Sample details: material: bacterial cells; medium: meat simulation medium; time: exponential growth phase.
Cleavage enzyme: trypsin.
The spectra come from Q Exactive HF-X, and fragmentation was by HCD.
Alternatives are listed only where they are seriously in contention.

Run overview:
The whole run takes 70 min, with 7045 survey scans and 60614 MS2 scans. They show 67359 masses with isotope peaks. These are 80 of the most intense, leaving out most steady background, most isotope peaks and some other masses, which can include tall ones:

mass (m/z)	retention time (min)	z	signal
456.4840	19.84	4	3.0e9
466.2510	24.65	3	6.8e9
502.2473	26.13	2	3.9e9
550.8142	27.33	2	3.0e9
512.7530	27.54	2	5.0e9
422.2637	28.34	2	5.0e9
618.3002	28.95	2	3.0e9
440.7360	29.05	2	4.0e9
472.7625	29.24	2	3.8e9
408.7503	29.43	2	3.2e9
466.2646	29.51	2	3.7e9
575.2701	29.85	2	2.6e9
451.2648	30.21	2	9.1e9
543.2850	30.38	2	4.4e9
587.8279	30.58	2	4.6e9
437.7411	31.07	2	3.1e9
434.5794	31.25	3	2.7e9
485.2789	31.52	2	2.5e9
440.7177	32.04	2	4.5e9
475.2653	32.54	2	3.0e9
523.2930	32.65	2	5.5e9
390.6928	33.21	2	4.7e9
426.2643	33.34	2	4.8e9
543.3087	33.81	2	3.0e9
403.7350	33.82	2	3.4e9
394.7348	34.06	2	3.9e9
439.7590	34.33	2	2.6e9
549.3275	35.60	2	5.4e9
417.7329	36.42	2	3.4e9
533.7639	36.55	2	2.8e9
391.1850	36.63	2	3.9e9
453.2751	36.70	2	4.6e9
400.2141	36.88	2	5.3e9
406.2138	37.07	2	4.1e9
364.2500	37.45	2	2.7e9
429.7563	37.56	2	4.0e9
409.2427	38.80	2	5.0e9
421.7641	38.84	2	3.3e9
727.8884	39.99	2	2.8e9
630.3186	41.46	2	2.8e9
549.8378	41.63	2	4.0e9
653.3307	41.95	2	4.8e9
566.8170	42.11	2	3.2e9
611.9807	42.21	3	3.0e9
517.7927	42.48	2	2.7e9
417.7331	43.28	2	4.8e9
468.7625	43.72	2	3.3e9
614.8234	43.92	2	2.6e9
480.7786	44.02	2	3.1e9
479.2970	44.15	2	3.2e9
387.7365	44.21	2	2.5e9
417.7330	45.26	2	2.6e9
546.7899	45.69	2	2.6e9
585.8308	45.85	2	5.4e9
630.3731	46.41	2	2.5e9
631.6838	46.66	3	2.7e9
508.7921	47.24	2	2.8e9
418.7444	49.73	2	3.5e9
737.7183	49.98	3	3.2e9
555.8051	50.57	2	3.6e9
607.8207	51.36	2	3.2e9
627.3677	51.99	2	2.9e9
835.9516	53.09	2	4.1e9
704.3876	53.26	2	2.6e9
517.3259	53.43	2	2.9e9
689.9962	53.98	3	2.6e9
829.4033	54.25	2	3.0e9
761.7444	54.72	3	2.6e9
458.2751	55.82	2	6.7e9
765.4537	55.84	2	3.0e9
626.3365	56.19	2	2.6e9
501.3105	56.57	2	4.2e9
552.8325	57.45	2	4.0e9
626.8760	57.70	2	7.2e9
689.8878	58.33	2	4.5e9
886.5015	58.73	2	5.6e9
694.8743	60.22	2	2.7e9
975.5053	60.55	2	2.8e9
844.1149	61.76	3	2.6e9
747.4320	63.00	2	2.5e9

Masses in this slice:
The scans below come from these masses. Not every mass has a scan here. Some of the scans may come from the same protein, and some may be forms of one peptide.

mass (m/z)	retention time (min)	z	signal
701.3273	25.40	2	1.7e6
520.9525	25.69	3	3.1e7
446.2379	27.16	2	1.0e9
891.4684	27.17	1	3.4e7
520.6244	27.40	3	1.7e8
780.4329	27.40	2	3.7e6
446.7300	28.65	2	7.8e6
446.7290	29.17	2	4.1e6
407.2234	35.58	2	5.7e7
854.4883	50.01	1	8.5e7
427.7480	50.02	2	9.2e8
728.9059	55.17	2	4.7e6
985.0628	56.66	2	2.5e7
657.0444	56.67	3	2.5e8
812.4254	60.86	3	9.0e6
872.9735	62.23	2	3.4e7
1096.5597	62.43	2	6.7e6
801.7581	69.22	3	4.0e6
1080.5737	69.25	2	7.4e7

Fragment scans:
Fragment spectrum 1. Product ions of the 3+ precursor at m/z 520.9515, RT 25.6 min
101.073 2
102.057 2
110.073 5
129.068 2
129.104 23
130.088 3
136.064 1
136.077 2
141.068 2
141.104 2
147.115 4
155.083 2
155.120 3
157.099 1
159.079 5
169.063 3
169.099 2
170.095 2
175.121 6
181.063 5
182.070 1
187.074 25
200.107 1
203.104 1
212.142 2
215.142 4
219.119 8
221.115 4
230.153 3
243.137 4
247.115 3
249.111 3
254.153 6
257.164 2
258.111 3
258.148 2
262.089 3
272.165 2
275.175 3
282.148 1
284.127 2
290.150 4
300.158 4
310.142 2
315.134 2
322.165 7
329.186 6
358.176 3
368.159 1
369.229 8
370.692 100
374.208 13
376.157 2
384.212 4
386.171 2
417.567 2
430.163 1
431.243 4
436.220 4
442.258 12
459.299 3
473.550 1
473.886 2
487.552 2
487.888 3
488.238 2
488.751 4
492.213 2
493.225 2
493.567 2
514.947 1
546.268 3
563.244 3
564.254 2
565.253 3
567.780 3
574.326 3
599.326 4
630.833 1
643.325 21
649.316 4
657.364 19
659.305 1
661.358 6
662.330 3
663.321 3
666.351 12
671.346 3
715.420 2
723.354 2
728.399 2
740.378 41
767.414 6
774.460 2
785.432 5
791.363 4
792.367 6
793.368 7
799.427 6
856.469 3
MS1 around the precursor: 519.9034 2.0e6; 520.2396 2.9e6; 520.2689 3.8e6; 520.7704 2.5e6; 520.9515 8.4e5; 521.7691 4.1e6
Peak labels: 147.115 [y1], 275.175 [y2], 459.299 [y4], 574.326 [y5], 661.358 [y6], 630.833 [y11 2+], 666.351 [y12 2+], 230.153 [b2], 659.305 [b6], 129.104 [y1-H2O], 130.088 [y1-NH3], 257.164 [y2-H2O], 258.148 [y2-NH3], 212.142 [b2-H2O], 514.947 [prec-H2O 3+], 101.073 [immonium Q]
Putative peptide: TKADQDKLSN(deam)AIQK
Match probability: 90%
Competing matches: none

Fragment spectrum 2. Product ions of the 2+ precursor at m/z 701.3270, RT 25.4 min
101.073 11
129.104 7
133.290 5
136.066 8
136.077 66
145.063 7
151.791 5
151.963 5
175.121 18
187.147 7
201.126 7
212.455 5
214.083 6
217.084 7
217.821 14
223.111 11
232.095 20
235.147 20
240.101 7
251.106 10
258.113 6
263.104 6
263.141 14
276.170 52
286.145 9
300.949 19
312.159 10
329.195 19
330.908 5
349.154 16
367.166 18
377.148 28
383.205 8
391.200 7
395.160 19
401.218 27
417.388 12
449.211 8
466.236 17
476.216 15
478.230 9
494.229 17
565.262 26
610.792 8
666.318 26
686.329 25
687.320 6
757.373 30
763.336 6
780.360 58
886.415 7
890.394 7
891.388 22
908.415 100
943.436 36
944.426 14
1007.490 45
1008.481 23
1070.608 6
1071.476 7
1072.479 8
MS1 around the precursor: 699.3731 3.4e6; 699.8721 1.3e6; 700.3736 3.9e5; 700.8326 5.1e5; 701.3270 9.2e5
Peak labels: 175.121 [y1], 276.170 [y2], 391.200 [y3], 478.230 [y4], 565.262 [y5], 666.318 [y6], 780.360 [y7], 908.415 [y8], 1007.490 [y9], 145.063 [b2], 232.095 [b3], 395.160 [b4], 494.229 [b5], 763.336 [y7-NH3], 890.394 [y8-H2O], 891.388 [y8-NH3], 214.083 [b3-H2O], 377.148 [b4-H2O], 476.216 [b5-H2O], 367.166 [a4], 466.236 [a5], 217.084 [internal DT], 223.111 [internal SY-CO], 235.147 [internal YV-CO], 251.106 [internal SY], 263.141 [internal YV], 101.073 [immonium Q], 136.077 [immonium Y]
Putative peptide: SGSYVQNTSSDTR
Match probability: 99%
Competing matches: none

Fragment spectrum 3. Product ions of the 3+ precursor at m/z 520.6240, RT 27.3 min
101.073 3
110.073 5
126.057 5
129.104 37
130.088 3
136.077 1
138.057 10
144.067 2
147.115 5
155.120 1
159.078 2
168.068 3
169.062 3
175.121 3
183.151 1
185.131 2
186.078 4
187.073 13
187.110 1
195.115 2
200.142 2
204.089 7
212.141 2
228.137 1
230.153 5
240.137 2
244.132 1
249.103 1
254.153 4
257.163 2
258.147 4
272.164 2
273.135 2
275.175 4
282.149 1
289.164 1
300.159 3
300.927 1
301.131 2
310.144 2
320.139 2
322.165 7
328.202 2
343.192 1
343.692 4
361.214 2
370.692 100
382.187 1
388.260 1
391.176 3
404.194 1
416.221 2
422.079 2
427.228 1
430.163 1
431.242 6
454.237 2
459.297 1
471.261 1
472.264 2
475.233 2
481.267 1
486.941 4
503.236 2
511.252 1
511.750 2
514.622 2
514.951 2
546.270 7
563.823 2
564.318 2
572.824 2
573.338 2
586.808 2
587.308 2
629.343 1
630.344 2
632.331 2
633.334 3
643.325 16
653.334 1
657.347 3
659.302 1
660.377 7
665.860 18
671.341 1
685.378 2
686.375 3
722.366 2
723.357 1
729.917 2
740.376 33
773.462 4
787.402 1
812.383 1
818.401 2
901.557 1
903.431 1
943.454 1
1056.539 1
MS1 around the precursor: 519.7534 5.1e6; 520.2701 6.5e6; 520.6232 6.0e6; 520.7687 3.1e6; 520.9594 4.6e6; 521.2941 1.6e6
Relative to scan 1, this peptide measures about 0.98 Da lighter. The peaks in common include that scan's b2, b6, y1, y2 and y4. Shifted by that mass, divided by the ion's charge: that scan's y5 to 573.338, y6 to 660.377, y11 2+ to 630.344, y12 2+ to 665.860.
Peak labels: 147.115 [y1], 275.175 [y2], 388.260 [y3], 459.297 [y4], 573.338 [y5], 660.377 [y6], 773.462 [y7], 901.557 [y8], 572.824 [y10 2+], 630.344 [y11 2+], 665.860 [y12 2+], 729.917 [y13 2+], 486.941 [y13 3+], 230.153 [b2], 416.221 [b4], 659.302 [b6], 787.402 [b7], 586.808 [b11 2+], 129.104 [y1-H2O], 130.088 [y1-NH3], 257.163 [y2-H2O], 258.147 [y2-NH3], 563.823 [y10-H2O 2+], 564.318 [y10-NH3 2+], 657.347 [y12-NH3 2+], 212.141 [b2-H2O], 514.622 [prec-H2O 3+], 514.951 [prec-NH3 3+], 101.073 [immonium Q], 587.308 [b11 2+ 13C]
Putative peptide: TKADQDKLSNAIQK
Match probability: 99%
Competing matches: none

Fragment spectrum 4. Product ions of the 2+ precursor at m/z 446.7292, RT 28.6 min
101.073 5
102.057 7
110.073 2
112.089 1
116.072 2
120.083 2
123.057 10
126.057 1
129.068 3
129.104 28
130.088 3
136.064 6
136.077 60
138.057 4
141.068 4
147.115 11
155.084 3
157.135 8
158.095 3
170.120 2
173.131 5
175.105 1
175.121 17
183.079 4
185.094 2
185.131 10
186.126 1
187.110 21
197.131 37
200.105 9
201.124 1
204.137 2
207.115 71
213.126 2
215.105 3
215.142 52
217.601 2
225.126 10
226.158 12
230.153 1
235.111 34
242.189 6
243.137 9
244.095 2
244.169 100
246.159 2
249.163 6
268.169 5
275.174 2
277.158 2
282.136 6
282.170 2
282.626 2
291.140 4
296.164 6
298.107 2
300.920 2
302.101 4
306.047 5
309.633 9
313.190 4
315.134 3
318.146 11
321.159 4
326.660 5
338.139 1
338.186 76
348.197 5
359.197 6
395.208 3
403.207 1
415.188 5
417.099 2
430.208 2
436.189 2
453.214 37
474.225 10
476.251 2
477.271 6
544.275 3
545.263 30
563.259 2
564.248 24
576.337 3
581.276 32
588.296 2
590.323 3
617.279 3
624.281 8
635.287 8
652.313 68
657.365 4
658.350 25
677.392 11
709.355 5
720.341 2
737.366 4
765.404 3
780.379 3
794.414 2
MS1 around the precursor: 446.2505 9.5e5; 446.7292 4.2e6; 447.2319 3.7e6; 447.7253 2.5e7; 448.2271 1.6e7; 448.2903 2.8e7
Peak labels: 147.115 [y1], 244.169 [y2], 359.197 [y3], 474.225 [y4], 545.263 [y5], 658.350 [y6], 235.111 [b2], 348.197 [b3], 129.104 [y1-H2O], 130.088 [y1-NH3], 226.158 [y2-H2O], 207.115 [a2], 302.101 [internal AN(deam)D], 415.188 [internal IAN(deam)D], 136.077 [immonium Y]
Putative peptide: AYIAN(deam)DPK
Match probability: 99%
Competing matches: none

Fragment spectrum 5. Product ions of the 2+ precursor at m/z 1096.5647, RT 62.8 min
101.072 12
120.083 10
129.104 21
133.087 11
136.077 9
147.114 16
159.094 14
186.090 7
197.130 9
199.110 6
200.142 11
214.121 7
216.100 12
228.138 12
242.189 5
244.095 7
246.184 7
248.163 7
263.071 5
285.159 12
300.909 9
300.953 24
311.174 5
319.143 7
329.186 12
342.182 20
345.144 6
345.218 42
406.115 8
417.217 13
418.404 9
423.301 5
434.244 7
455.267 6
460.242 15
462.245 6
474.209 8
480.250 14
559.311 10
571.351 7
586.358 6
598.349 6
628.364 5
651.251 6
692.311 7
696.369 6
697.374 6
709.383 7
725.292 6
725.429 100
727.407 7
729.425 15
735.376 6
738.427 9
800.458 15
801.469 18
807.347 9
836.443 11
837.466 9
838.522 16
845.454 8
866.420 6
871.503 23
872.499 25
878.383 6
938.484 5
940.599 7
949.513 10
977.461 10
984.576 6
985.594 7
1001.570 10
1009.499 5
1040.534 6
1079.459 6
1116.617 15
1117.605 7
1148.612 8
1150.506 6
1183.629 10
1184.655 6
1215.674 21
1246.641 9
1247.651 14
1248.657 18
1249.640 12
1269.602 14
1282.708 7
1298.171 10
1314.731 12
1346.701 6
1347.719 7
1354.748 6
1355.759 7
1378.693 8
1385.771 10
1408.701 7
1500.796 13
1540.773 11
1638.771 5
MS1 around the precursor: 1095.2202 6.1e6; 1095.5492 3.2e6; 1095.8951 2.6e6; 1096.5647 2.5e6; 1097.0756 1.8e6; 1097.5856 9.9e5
Peak labels: 147.114 [y1], 246.184 [y2], 571.351 [y5], 628.364 [y6], 725.429 [y7], 838.522 [y8], 1001.570 [y9], 1116.617 [y10], 1215.674 [y11], 1314.731 [y12], 1385.771 [y13], 1500.796 [y14], 285.159 [b3], 692.311 [b6], 807.347 [b7], 878.383 [b8], 977.461 [b9], 1009.499 [y18-H2O 2+], 129.104 [a2], 480.250 [internal PGPLD], 101.072 [immonium Q], 136.077 [immonium Y]
Putative peptide: GVQM(ox)M(ox)LDAVVDYLPGPLDVK
Match probability: 99%
Competing matches: none

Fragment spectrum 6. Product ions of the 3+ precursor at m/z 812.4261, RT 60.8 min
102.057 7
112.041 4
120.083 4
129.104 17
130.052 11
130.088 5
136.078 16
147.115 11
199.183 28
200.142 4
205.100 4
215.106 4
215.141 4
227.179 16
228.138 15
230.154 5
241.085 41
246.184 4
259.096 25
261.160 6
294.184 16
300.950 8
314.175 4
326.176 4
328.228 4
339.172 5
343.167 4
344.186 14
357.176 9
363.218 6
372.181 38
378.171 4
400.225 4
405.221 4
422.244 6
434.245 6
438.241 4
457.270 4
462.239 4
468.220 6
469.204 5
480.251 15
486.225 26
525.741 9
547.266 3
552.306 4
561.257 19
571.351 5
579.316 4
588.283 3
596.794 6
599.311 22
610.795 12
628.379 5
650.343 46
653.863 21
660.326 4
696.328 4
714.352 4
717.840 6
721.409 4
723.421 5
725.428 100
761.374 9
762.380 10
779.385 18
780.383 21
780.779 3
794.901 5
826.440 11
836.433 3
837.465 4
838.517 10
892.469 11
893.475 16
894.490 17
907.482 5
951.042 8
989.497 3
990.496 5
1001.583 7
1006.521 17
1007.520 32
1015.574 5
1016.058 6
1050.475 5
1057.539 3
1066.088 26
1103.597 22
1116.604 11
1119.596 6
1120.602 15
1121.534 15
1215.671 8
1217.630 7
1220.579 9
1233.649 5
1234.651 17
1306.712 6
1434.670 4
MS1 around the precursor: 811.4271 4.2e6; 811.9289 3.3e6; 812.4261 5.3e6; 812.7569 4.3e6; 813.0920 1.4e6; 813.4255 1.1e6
Against scan 5, this peptide measures about 243.14 Da heavier. The peaks in common include that scan's y2, y5, y6, y7, y8, y9, y10 and y11. Moved by the same mass: scan 5's b7 to 1050.475 (b9 here), b9 to 1220.579 (b11 here).
Peak labels: 147.115 [y1], 246.184 [y2], 571.351 [y5], 628.379 [y6], 725.428 [y7], 363.218 [y7 2+], 838.517 [y8], 1001.583 [y9], 1116.604 [y10], 1215.671 [y11], 400.225 [b4], 468.220 [b8 2+], 1050.475 [b9], 525.741 [b9 2+], 561.257 [b10 2+], 1220.579 [b11], 610.795 [b11 2+], 660.326 [b12 2+], 1434.670 [b13], 717.840 [b13 2+], 129.104 [y1-H2O], 130.088 [y1-NH3], 344.186 [y3-NH3], 457.270 [y4-NH3], 314.175 [internal VVD], 326.176 [internal PLD], 378.171 [internal VDY], 480.251 [internal PGPLD], 136.078 [immonium Y]
Putative peptide: DKGVQM(ox)M(ox)LDAVVDYLPGPLDVK
Match probability: 99%
Competing matches: none

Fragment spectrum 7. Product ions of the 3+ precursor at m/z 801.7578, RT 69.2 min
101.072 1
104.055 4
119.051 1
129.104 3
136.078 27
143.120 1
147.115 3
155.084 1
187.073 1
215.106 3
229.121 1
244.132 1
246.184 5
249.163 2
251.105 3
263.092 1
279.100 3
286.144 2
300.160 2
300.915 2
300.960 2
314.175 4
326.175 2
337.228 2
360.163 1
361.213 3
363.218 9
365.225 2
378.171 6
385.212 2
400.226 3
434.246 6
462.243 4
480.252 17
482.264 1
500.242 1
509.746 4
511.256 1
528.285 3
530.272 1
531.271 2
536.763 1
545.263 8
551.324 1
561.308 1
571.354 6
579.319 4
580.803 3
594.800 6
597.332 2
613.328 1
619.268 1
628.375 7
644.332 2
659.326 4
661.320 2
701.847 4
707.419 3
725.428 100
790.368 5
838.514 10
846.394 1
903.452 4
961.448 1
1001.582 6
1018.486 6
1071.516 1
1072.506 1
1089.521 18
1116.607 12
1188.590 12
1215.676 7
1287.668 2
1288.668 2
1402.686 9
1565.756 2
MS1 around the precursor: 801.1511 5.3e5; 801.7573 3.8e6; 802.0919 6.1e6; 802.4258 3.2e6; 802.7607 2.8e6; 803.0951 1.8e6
Against scan 6, this peptide measures about 32.00 Da lighter. Recurring here: that scan's y5, y6, y7, y7 2+, y8, y9, y10 and y11. Shifted by that mass, divided by the ion's charge: scan 6's b9 to 1018.486, b9 2+ to 509.746, b10 2+ to 545.263, b11 to 1188.590, b11 2+ to 594.800.
Peak labels: 147.115 [y1], 246.184 [y2], 361.213 [y3], 571.354 [y5], 628.375 [y6], 725.428 [y7], 363.218 [y7 2+], 838.514 [y8], 1001.582 [y9], 1116.607 [y10], 1215.676 [y11], 244.132 [b2], 400.226 [b4], 528.285 [b5], 659.326 [b6], 790.368 [b7], 903.452 [b8], 1018.486 [b9], 509.746 [b9 2+], 1089.521 [b10], 545.263 [b10 2+], 1188.590 [b11], 594.800 [b11 2+], 1287.668 [b12], 644.332 [b12 2+], 1402.686 [b13], 701.847 [b13 2+], 1565.756 [b14], 129.104 [y1-H2O], 707.419 [y7-H2O], 511.256 [b5-NH3], 1071.516 [b10-H2O], 155.084 [internal PG], 187.073 [internal DA], 215.106 [internal VD], 229.121 [internal LD], 251.105 [internal DY-CO], 263.092 [internal MM], 279.100 [internal DY], 286.144 [internal DAV], 300.160 [internal LDA], 314.175 [internal VVD], 326.175 [internal PLD], 360.163 [internal MLD], 365.225 [internal LPGP], 378.171 [internal VDY], 385.212 [internal DAVV], 480.252 [internal PGPLD], 579.319 [internal PGPLDV], 101.072 [immonium Q], 104.055 [immonium M], 136.078 [immonium Y], 1288.668 [b12 13C]
Putative peptide: DKGVQMMLDAVVDYLPGPLDVK
Match probability: 99%
Competing matches: none

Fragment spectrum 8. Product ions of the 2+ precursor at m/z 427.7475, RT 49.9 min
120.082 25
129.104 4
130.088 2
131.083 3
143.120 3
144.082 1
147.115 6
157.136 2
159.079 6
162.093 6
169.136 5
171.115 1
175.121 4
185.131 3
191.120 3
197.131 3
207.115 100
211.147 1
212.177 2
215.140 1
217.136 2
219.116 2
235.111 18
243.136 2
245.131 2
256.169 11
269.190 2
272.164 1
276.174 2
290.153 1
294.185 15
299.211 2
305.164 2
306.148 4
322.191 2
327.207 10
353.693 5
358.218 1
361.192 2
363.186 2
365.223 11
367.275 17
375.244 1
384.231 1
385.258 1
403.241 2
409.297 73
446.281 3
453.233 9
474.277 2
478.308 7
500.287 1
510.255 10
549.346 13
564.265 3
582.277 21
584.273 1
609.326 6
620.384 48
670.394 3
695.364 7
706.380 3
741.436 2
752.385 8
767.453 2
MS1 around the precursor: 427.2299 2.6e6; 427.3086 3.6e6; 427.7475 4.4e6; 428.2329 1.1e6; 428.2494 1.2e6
Peak labels: 147.115 [y1], 294.185 [y2], 365.223 [y3], 478.308 [y4], 549.346 [y5], 620.384 [y6], 767.453 [y7], 384.231 [y7 2+], 235.111 [b2], 306.148 [b3], 129.104 [y1-H2O], 130.088 [y1-NH3], 276.174 [y2-H2O], 207.115 [a2], 157.136 [internal AL-CO], 185.131 [internal AL], 191.120 [internal FA-CO], 219.116 [internal FA], 256.169 [internal AAL], 290.153 [internal FAA], 327.207 [internal AALA], 403.241 [internal FAAL], 120.082 [immonium F]
Putative peptide: SFAALAFK
Match probability: 99%
Competing matches: none

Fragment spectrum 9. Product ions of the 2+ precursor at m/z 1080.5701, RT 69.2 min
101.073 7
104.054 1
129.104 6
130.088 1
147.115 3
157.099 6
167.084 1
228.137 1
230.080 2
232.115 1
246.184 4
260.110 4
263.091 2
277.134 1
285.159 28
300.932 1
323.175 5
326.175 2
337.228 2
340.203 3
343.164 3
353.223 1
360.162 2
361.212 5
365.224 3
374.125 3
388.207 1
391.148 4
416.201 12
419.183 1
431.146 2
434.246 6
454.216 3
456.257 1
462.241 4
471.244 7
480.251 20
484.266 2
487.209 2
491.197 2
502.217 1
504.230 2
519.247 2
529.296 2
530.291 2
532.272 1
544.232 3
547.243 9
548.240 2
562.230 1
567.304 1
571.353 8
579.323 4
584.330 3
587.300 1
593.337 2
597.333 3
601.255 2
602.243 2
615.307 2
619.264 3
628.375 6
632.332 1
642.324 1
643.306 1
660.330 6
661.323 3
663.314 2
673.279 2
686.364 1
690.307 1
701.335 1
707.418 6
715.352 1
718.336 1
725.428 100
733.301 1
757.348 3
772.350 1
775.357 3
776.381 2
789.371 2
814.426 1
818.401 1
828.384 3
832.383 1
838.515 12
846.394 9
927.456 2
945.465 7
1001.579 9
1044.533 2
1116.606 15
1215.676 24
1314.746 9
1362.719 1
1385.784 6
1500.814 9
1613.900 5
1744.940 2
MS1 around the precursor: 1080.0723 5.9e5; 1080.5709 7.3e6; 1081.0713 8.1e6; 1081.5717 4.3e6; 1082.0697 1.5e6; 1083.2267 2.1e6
Against scan 5, the neutral mass is about 31.99 Da lighter. Shared peaks include that scan's y7, y8, y9, y10, y11, y12, y13 and y14. Moved by the same mass: scan 5's b6 to 660.330, b7 to 775.357, b8 to 846.394, b9 to 945.465.
Peak labels: 147.115 [y1], 246.184 [y2], 361.212 [y3], 571.353 [y5], 628.375 [y6], 725.428 [y7], 838.515 [y8], 1001.579 [y9], 1116.606 [y10], 1215.676 [y11], 1314.746 [y12], 1385.784 [y13], 1500.814 [y14], 1613.900 [y15], 1744.940 [y16], 157.099 [b2], 285.159 [b3], 416.201 [b4], 547.243 [b5], 660.330 [b6], 775.357 [b7], 846.394 [b8], 945.465 [b9], 1044.533 [b10], 130.088 [y1-NH3], 707.418 [y7-H2O], 642.324 [b6-H2O], 643.306 [b6-NH3], 757.348 [b7-H2O], 828.384 [b8-H2O], 927.456 [b9-H2O], 129.104 [a2], 388.207 [a4], 519.247 [a5], 632.332 [a6], 818.401 [a8], 228.137 [internal VQ], 232.115 [internal QM-CO], 260.110 [internal QM], 263.091 [internal MM], 326.175 [internal PLD], 360.162 [internal MLD], 365.224 [internal LPGP], 480.251 [internal PGPLD], 579.323 [internal PGPLDV], 101.073 [immonium Q], 104.054 [immonium M]
Putative peptide: GVQMMLDAVVDYLPGPLDVK
Match probability: 99%
Competing matches: none

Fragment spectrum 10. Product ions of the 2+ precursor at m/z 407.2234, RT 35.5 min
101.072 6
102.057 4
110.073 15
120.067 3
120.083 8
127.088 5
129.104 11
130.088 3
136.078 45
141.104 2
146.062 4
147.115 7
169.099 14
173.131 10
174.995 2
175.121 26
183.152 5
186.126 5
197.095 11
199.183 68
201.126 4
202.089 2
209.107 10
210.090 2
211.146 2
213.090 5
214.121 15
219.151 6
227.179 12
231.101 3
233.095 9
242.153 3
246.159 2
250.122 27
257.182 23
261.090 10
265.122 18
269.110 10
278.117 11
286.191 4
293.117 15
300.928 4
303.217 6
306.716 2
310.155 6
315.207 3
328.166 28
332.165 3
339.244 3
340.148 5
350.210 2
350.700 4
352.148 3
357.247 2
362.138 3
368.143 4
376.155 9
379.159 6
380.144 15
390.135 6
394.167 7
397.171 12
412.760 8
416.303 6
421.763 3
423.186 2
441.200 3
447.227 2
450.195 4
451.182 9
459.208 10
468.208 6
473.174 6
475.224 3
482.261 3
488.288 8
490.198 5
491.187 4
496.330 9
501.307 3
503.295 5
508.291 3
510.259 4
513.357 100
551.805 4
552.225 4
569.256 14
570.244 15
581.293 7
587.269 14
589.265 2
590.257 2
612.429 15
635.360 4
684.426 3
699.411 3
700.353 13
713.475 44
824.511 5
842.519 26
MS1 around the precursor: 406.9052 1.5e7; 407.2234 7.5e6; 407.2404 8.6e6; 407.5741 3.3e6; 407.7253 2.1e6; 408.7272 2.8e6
Peak labels: 120.067 [y1], 328.166 [y3], 459.208 [y4], 587.269 [y5], 700.353 [y6], 227.179 [b2], 102.057 [y1-H2O], 310.155 [y3-H2O], 441.200 [y4-H2O], 569.256 [y5-H2O], 570.244 [y5-NH3], 199.183 [a2], 340.148 [internal MHA], 397.171 [internal QMH], 468.208 [internal QMHA], 510.259 [internal LQMH], 101.072 [immonium Q], 110.073 [immonium H]
Putative peptide: LLQMHAT
Match probability: 98%
Competing matches: none

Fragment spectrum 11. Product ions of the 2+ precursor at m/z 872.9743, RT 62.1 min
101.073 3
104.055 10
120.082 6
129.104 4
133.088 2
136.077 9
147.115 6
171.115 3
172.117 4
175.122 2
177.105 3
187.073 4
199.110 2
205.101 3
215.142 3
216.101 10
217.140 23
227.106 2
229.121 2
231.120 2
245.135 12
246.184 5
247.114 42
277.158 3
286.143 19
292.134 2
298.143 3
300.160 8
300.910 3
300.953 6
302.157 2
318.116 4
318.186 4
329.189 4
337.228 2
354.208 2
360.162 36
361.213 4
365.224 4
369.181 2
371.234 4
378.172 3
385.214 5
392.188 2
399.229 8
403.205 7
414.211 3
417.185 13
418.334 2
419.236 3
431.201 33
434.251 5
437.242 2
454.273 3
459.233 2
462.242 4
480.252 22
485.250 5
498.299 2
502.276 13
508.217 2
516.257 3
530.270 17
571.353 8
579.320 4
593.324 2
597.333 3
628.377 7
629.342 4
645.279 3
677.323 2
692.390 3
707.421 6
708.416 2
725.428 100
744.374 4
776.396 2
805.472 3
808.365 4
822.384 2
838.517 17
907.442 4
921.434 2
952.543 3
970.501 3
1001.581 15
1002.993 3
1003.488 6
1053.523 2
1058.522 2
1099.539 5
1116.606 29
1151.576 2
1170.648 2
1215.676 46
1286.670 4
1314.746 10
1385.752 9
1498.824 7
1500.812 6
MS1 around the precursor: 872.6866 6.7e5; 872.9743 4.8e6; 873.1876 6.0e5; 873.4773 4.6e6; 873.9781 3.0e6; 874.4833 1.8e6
Relative to scan 9, the neutral mass is about 415.19 Da lighter. Shared peaks include scan 9's y6, y7, y8, y9, y10, y11, y12 and y14. Moved by the same mass: that scan's b6 to 245.135 (b2 here), b7 to 360.162 (b3 here), b8 to 431.201 (b4 here), b9 to 530.270 (b5 here), b10 to 629.342 (b6 here).
Peak labels: 147.115 [y1], 246.184 [y2], 361.213 [y3], 571.353 [y5], 628.377 [y6], 725.428 [y7], 838.517 [y8], 1001.581 [y9], 1116.606 [y10], 1215.676 [y11], 1314.746 [y12], 1500.812 [y14], 245.135 [b2], 360.162 [b3], 431.201 [b4], 530.270 [b5], 629.342 [b6], 744.374 [b7], 907.442 [b8], 129.104 [y1-H2O], 707.421 [y7-H2O], 217.140 [a2], 403.205 [a4], 502.276 [a5], 171.115 [internal AV], 187.073 [internal DA], 229.121 [internal LD], 277.158 [internal YL], 286.143 [internal DAV], 300.160 [internal LDA], 365.224 [internal LPGP], 378.172 [internal VDY], 385.214 [internal DAVV], 392.188 [internal DYL], 399.229 [internal LDAV], 480.252 [internal PGPLD], 579.320 [internal PGPLDV], 104.055 [immonium M], 136.077 [immonium Y]
Putative peptide: MLDAVVDYLPGPLDVK
Match probability: 99%
Competing matches: none

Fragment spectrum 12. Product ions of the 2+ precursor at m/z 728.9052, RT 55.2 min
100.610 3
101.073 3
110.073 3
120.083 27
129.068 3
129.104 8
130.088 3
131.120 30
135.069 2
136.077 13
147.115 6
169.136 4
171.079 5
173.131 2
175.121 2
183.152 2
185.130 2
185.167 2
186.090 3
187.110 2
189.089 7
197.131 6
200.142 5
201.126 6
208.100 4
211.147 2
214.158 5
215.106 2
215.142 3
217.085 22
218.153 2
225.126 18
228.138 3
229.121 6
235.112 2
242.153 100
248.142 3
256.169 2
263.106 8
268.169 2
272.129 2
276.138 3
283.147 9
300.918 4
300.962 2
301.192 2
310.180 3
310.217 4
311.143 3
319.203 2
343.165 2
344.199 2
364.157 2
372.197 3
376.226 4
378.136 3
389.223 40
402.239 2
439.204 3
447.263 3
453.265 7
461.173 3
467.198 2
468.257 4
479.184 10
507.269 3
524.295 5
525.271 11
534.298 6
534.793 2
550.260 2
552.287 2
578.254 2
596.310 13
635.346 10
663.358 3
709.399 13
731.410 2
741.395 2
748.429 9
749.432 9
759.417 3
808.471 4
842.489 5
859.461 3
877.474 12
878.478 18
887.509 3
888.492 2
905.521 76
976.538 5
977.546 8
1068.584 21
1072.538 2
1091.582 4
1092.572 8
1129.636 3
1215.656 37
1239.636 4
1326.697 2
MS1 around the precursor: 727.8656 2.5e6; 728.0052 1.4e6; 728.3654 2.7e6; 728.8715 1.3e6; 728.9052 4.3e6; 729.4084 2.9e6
Peak labels: 147.115 [y1], 310.180 [y2], 525.271 [y5], 596.310 [y6], 709.399 [y7], 808.471 [y8], 905.521 [y9], 453.265 [y9 2+], 1068.584 [y10], 534.793 [y10 2+], 1215.656 [y11], 242.153 [b2], 389.223 [b3], 552.287 [b4], 129.104 [y1-H2O], 130.088 [y1-NH3], 887.509 [y9-H2O], 888.492 [y9-NH3], 1326.697 [y12-NH3], 663.358 [y12-H2O 2+], 225.126 [b2-NH3], 372.197 [b3-NH3], 214.158 [a2], 524.295 [a4], 129.068 [internal AG], 169.136 [internal PV-CO], 185.130 [internal LA], 197.131 [internal PV], 235.112 [internal AY], 248.142 [internal QF-CO], 276.138 [internal QF], 283.147 [internal FY-CO], 310.217 [internal PVL], 311.143 [internal FY], 439.204 [internal QFY], 507.269 [internal FYPV], 101.073 [immonium Q], 120.083 [immonium F], 136.077 [immonium Y]
Putative peptide: LQFYPVLAGSAYK
Match probability: 99%
Competing matches: none

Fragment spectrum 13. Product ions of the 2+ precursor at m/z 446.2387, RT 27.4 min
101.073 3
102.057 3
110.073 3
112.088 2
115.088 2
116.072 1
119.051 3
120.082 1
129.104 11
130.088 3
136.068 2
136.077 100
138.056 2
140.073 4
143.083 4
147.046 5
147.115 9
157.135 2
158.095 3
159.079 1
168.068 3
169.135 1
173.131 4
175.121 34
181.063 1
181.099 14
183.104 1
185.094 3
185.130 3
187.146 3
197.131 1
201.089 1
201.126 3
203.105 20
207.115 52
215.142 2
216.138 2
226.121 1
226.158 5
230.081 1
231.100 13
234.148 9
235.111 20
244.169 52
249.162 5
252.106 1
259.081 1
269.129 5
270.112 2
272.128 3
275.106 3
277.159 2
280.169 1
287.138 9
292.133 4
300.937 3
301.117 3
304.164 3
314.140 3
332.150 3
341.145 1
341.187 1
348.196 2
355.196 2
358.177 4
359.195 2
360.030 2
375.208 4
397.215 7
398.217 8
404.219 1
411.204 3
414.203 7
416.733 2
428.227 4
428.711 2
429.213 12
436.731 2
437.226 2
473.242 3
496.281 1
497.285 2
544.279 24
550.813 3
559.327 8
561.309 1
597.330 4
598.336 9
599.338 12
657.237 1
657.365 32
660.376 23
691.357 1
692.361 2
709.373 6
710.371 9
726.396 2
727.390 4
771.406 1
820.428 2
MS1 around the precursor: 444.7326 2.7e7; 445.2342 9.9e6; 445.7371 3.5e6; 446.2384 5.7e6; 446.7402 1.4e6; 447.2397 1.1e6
Against scan 4, the neutral mass is about 0.98 Da lighter. Shared peaks include that scan's b2, b3, y1, y2 and y3. Moved by the same mass: scan 4's y4 to 473.242, y5 to 544.279, y6 to 657.365.
Peak labels: 147.115 [y1], 244.169 [y2], 359.195 [y3], 473.242 [y4], 544.279 [y5], 657.365 [y6], 820.428 [y7], 235.111 [b2], 348.196 [b3], 129.104 [y1-H2O], 130.088 [y1-NH3], 226.158 [y2-H2O], 341.187 [y3-H2O], 207.115 [a2], 157.135 [internal IA-CO], 185.130 [internal IA], 230.081 [internal ND], 249.162 [internal YI-CO], 277.159 [internal YI], 301.117 [internal AND], 414.203 [internal IAND], 136.077 [immonium Y]
Putative peptide: AYIANDPK
Match probability: 99%
Competing matches: none

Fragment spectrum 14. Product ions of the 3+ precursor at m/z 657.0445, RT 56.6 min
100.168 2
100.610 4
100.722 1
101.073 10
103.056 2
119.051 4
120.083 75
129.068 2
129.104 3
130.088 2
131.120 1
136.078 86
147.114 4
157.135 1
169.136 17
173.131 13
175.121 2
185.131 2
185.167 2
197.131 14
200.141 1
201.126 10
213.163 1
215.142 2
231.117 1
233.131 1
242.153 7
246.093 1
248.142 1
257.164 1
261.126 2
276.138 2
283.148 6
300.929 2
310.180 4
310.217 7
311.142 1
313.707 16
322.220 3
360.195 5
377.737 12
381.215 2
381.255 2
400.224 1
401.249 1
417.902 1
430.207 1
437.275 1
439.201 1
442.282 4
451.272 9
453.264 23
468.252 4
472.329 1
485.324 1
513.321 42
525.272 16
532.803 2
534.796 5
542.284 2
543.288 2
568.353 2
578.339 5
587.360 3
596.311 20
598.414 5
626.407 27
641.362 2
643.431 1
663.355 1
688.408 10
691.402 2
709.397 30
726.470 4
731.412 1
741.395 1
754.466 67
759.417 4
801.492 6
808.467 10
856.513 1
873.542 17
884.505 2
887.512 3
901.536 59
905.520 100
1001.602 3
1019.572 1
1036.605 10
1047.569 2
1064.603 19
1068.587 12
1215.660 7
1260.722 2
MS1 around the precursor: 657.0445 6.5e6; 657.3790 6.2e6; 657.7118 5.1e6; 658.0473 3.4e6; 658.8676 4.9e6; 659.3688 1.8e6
Compared with scan 12, this peptide measures about 512.32 Da heavier. Shared peaks include scan 12's y6, y7, y8, y9, y9 2+, y10, y10 2+ and y11. Shifted by that mass: that scan's b2 to 754.466 (b7 here), b3 to 901.536 (b8 here), b4 to 1064.603 (b9 here).
Peak labels: 147.114 [y1], 310.180 [y2], 381.215 [y3], 468.252 [y4], 525.272 [y5], 596.311 [y6], 709.397 [y7], 808.467 [y8], 905.520 [y9], 453.264 [y9 2+], 1068.587 [y10], 534.796 [y10 2+], 1215.660 [y11], 442.282 [b4], 513.321 [b5], 257.164 [b5 2+], 626.407 [b6], 313.707 [b6 2+], 754.466 [b7], 377.737 [b7 2+], 901.536 [b8], 451.272 [b8 2+], 1064.603 [b9], 532.803 [b9 2+], 1260.722 [b11], 129.104 [y1-H2O], 130.088 [y1-NH3], 887.512 [y9-H2O], 663.355 [y12-H2O 2+], 884.505 [b8-NH3], 1047.569 [b9-NH3], 485.324 [a5], 598.414 [a6], 726.470 [a7], 873.542 [a8], 1036.605 [a9], 129.068 [internal AG], 157.135 [internal LA-CO], 169.136 [internal PV-CO], 185.131 [internal LA], 185.167 [internal VL-CO], 197.131 [internal PV], 213.163 [internal VL], 215.142 [internal TL], 233.131 [internal YP-CO], 242.153 [internal LQ], 248.142 [internal QF-CO], 261.126 [internal YP], 276.138 [internal QF], 283.148 [internal FY-CO], 310.217 [internal PVL], 311.142 [internal FY], 360.195 [internal YPV], 381.255 [internal PVLA], 439.201 [internal QFY], 101.073 [immonium Q], 120.083 [immonium F], 136.078 [immonium Y]
Putative peptide: RATLALQFYPVLAGSAYK
Match probability: 99%
Competing matches: none

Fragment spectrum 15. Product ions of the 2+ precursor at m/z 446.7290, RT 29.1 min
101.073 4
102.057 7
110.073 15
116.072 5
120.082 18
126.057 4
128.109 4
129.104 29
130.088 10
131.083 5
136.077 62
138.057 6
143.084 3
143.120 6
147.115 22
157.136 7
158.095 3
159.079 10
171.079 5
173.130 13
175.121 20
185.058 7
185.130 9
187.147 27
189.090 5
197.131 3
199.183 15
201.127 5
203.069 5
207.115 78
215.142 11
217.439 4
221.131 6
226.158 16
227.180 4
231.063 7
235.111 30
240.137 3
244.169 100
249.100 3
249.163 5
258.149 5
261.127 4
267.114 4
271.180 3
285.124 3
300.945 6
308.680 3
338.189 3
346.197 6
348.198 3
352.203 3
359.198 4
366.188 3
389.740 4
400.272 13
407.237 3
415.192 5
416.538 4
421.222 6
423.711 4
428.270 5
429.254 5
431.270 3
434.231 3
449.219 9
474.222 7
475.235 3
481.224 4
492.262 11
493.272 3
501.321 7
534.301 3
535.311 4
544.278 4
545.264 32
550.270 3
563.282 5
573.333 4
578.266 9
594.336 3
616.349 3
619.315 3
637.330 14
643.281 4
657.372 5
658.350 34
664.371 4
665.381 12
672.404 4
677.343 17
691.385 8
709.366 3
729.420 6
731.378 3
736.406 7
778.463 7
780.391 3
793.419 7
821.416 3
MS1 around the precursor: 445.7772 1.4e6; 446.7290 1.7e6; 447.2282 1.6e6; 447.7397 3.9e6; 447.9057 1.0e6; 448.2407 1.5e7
Same precursor as scan 4 and at about the same time. Recurring here: that scan's b2, b3, y1, y2, y3, y4, y5 and y6.
Peak labels: 147.115 [y1], 244.169 [y2], 359.198 [y3], 474.222 [y4], 545.264 [y5], 658.350 [y6], 821.416 [y7], 235.111 [b2], 348.198 [b3], 129.104 [y1-H2O], 130.088 [y1-NH3], 226.158 [y2-H2O], 207.115 [a2], 157.136 [internal IA-CO], 185.130 [internal IA], 203.069 [internal N(deam)D-CO], 231.063 [internal N(deam)D], 136.077 [immonium Y]
Putative peptide: AYIAN(deam)DPK
Match probability: 99%
Competing matches: none

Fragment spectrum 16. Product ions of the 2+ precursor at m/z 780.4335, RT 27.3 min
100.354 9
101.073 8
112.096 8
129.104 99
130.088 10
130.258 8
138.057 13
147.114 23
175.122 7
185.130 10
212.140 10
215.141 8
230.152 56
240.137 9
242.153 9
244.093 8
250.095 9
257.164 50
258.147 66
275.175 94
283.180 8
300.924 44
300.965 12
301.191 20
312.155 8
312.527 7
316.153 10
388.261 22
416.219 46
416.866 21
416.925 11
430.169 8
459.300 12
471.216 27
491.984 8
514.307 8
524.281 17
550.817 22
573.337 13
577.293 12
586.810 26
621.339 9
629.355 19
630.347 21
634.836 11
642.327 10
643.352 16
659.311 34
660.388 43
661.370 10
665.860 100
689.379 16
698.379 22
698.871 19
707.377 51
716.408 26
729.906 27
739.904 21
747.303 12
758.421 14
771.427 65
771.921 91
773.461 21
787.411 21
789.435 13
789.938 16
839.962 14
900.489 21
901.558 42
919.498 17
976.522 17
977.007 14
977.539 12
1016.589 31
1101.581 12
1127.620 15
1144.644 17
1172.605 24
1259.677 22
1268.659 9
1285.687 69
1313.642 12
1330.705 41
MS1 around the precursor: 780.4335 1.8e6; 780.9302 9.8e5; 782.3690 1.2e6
Same neutral mass as scan 3, at another charge and at about the same time. Shared peaks include scan 3's y3, y4, y5, y7, y8, y11 2+, y12 2+ and y13 2+.
Peak labels: 147.114 [y1], 275.175 [y2], 388.261 [y3], 459.300 [y4], 573.337 [y5], 773.461 [y7], 901.558 [y8], 1016.589 [y9], 1144.644 [y10], 1259.677 [y11], 630.347 [y11 2+], 1330.705 [y12], 665.860 [y12 2+], 729.906 [y13 2+], 230.152 [b2], 301.191 [b3], 416.219 [b4], 659.311 [b6], 787.411 [b7], 900.489 [b8], 1101.581 [b10], 1172.605 [b11], 586.810 [b11 2+], 1285.687 [b12], 643.352 [b12 2+], 707.377 [b13 2+], 129.104 [y1-H2O], 130.088 [y1-NH3], 257.164 [y2-H2O], 258.147 [y2-NH3], 1127.620 [y10-NH3], 621.339 [y11-H2O 2+], 212.140 [b2-H2O], 283.180 [b3-H2O], 1268.659 [b12-NH3], 634.836 [b12-NH3 2+], 698.379 [b13-H2O 2+], 698.871 [b13-NH3 2+], 771.427 [prec-H2O 2+], 771.921 [prec-NH3 2+], 185.130 [internal AI], 242.153 [internal IQ], 101.073 [immonium Q]
Putative peptide: TKADQDKLSNAIQK
Match probability: 99%
Competing matches: none

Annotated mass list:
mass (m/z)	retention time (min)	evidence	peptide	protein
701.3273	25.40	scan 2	SGSYVQNTSSDTR	fusA
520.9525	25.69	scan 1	TKADQDKLSN(deam)AIQK	fusA
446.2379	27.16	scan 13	AYIANDPK	fusA
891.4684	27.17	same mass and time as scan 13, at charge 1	AYIANDPK	fusA
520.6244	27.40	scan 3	TKADQDKLSNAIQK	fusA
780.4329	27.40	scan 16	TKADQDKLSNAIQK	fusA
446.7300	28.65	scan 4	AYIAN(deam)DPK	fusA
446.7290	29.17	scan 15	AYIAN(deam)DPK	fusA
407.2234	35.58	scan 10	LLQMHAT	fusA
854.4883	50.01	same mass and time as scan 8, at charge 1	SFAALAFK	fusA
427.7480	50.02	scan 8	SFAALAFK	fusA
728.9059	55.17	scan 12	LQFYPVLAGSAYK	fusA
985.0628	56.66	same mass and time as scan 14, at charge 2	RATLALQFYPVLAGSAYK	fusA
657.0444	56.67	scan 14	RATLALQFYPVLAGSAYK	fusA
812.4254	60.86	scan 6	DKGVQM(ox)M(ox)LDAVVDYLPGPLDVK	fusA
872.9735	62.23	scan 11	MLDAVVDYLPGPLDVK	fusA
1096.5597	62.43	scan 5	GVQM(ox)M(ox)LDAVVDYLPGPLDVK	fusA
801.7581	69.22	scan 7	DKGVQMMLDAVVDYLPGPLDVK	fusA
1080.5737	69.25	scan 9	GVQMMLDAVVDYLPGPLDVK	fusA

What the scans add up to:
- Scans 1, 2, 3, 4, 5, 6, 7, 8, 9, 10, 11, 12, 13, 14, 15 and 16: 10 peptides of Elongation factor G (fusA, A0A9Q3XSP0). These scans cover residues 256-303, 317-324, 346-358, 364-370 and 425-438 of its 703 residues.